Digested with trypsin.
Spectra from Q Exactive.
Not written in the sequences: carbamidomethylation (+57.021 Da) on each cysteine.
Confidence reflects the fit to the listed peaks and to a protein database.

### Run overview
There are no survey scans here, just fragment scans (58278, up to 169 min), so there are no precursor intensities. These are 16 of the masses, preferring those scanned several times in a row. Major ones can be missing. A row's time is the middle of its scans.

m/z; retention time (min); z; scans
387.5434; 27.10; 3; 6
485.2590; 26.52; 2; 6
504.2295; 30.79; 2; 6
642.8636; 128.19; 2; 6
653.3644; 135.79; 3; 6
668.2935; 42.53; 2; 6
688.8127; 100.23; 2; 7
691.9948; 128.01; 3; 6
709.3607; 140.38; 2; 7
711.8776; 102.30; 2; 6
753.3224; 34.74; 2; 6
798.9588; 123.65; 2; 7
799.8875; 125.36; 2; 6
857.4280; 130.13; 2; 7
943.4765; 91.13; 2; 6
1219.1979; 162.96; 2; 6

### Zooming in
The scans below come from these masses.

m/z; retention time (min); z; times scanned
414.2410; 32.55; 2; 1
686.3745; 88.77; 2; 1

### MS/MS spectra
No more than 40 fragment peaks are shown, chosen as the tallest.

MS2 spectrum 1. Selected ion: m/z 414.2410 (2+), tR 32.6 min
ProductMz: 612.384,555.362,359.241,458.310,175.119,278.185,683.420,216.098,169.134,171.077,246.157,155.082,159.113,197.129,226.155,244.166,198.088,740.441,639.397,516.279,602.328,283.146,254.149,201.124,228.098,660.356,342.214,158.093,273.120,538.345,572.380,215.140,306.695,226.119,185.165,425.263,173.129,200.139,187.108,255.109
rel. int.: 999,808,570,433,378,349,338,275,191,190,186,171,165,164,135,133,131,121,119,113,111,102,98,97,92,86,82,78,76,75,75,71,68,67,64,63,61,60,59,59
Candidates:
1. SGAGPVLAR, probability 99%
Peak annotations: [(612.384, "y6"), (555.362, "y5"), (359.241, "y3"), (458.310, "y4"), (175.119, "y1"), (278.185, "y5++"), (683.420, "y7"), (216.098, "b3"), (169.134, "PV-CO internal"), (246.157, "y2"), (155.082, "GP internal"), (197.129, "PV internal"), (198.088, "b3-H2O"), (740.441, "y8"), (254.149, "GPV internal"), (342.214, "y7++"), (158.093, "y1-NH3"), (273.120, "b4"), (306.695, "y6++"), (226.119, "AGP internal"), (255.109, "b4-H2O")]

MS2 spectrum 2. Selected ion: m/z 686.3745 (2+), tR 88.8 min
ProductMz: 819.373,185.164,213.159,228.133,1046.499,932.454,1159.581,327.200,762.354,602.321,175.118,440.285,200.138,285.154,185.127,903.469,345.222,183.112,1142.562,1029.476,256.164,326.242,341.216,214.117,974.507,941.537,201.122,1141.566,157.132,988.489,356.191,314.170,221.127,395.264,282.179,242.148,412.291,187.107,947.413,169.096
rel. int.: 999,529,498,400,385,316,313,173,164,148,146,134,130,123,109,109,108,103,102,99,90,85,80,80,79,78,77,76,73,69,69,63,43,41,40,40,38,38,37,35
Candidates:
1. IVLNIGCGAEAVR, probability 99%
Peak annotations: [(819.373, "y8"), (185.164, "a2"), (213.159, "b2"), (228.133, "LN internal"), (1046.499, "y10"), (932.454, "y9"), (1159.581, "y11"), (327.200, "VLN internal"), (762.354, "y7"), (602.321, "y6"), (175.118, "y1"), (440.285, "b4"), (200.138, "LN-CO internal"), (285.154, "NIG internal"), (345.222, "y3"), (1142.562, "y11-NH3"), (1029.476, "y10-NH3"), (326.242, "b3"), (341.216, "LNI internal"), (1141.566, "y11-H2O"), (412.291, "a4")]

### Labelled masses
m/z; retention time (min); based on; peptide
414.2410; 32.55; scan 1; SGAGPVLAR
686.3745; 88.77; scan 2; IVLNIGCGAEAVR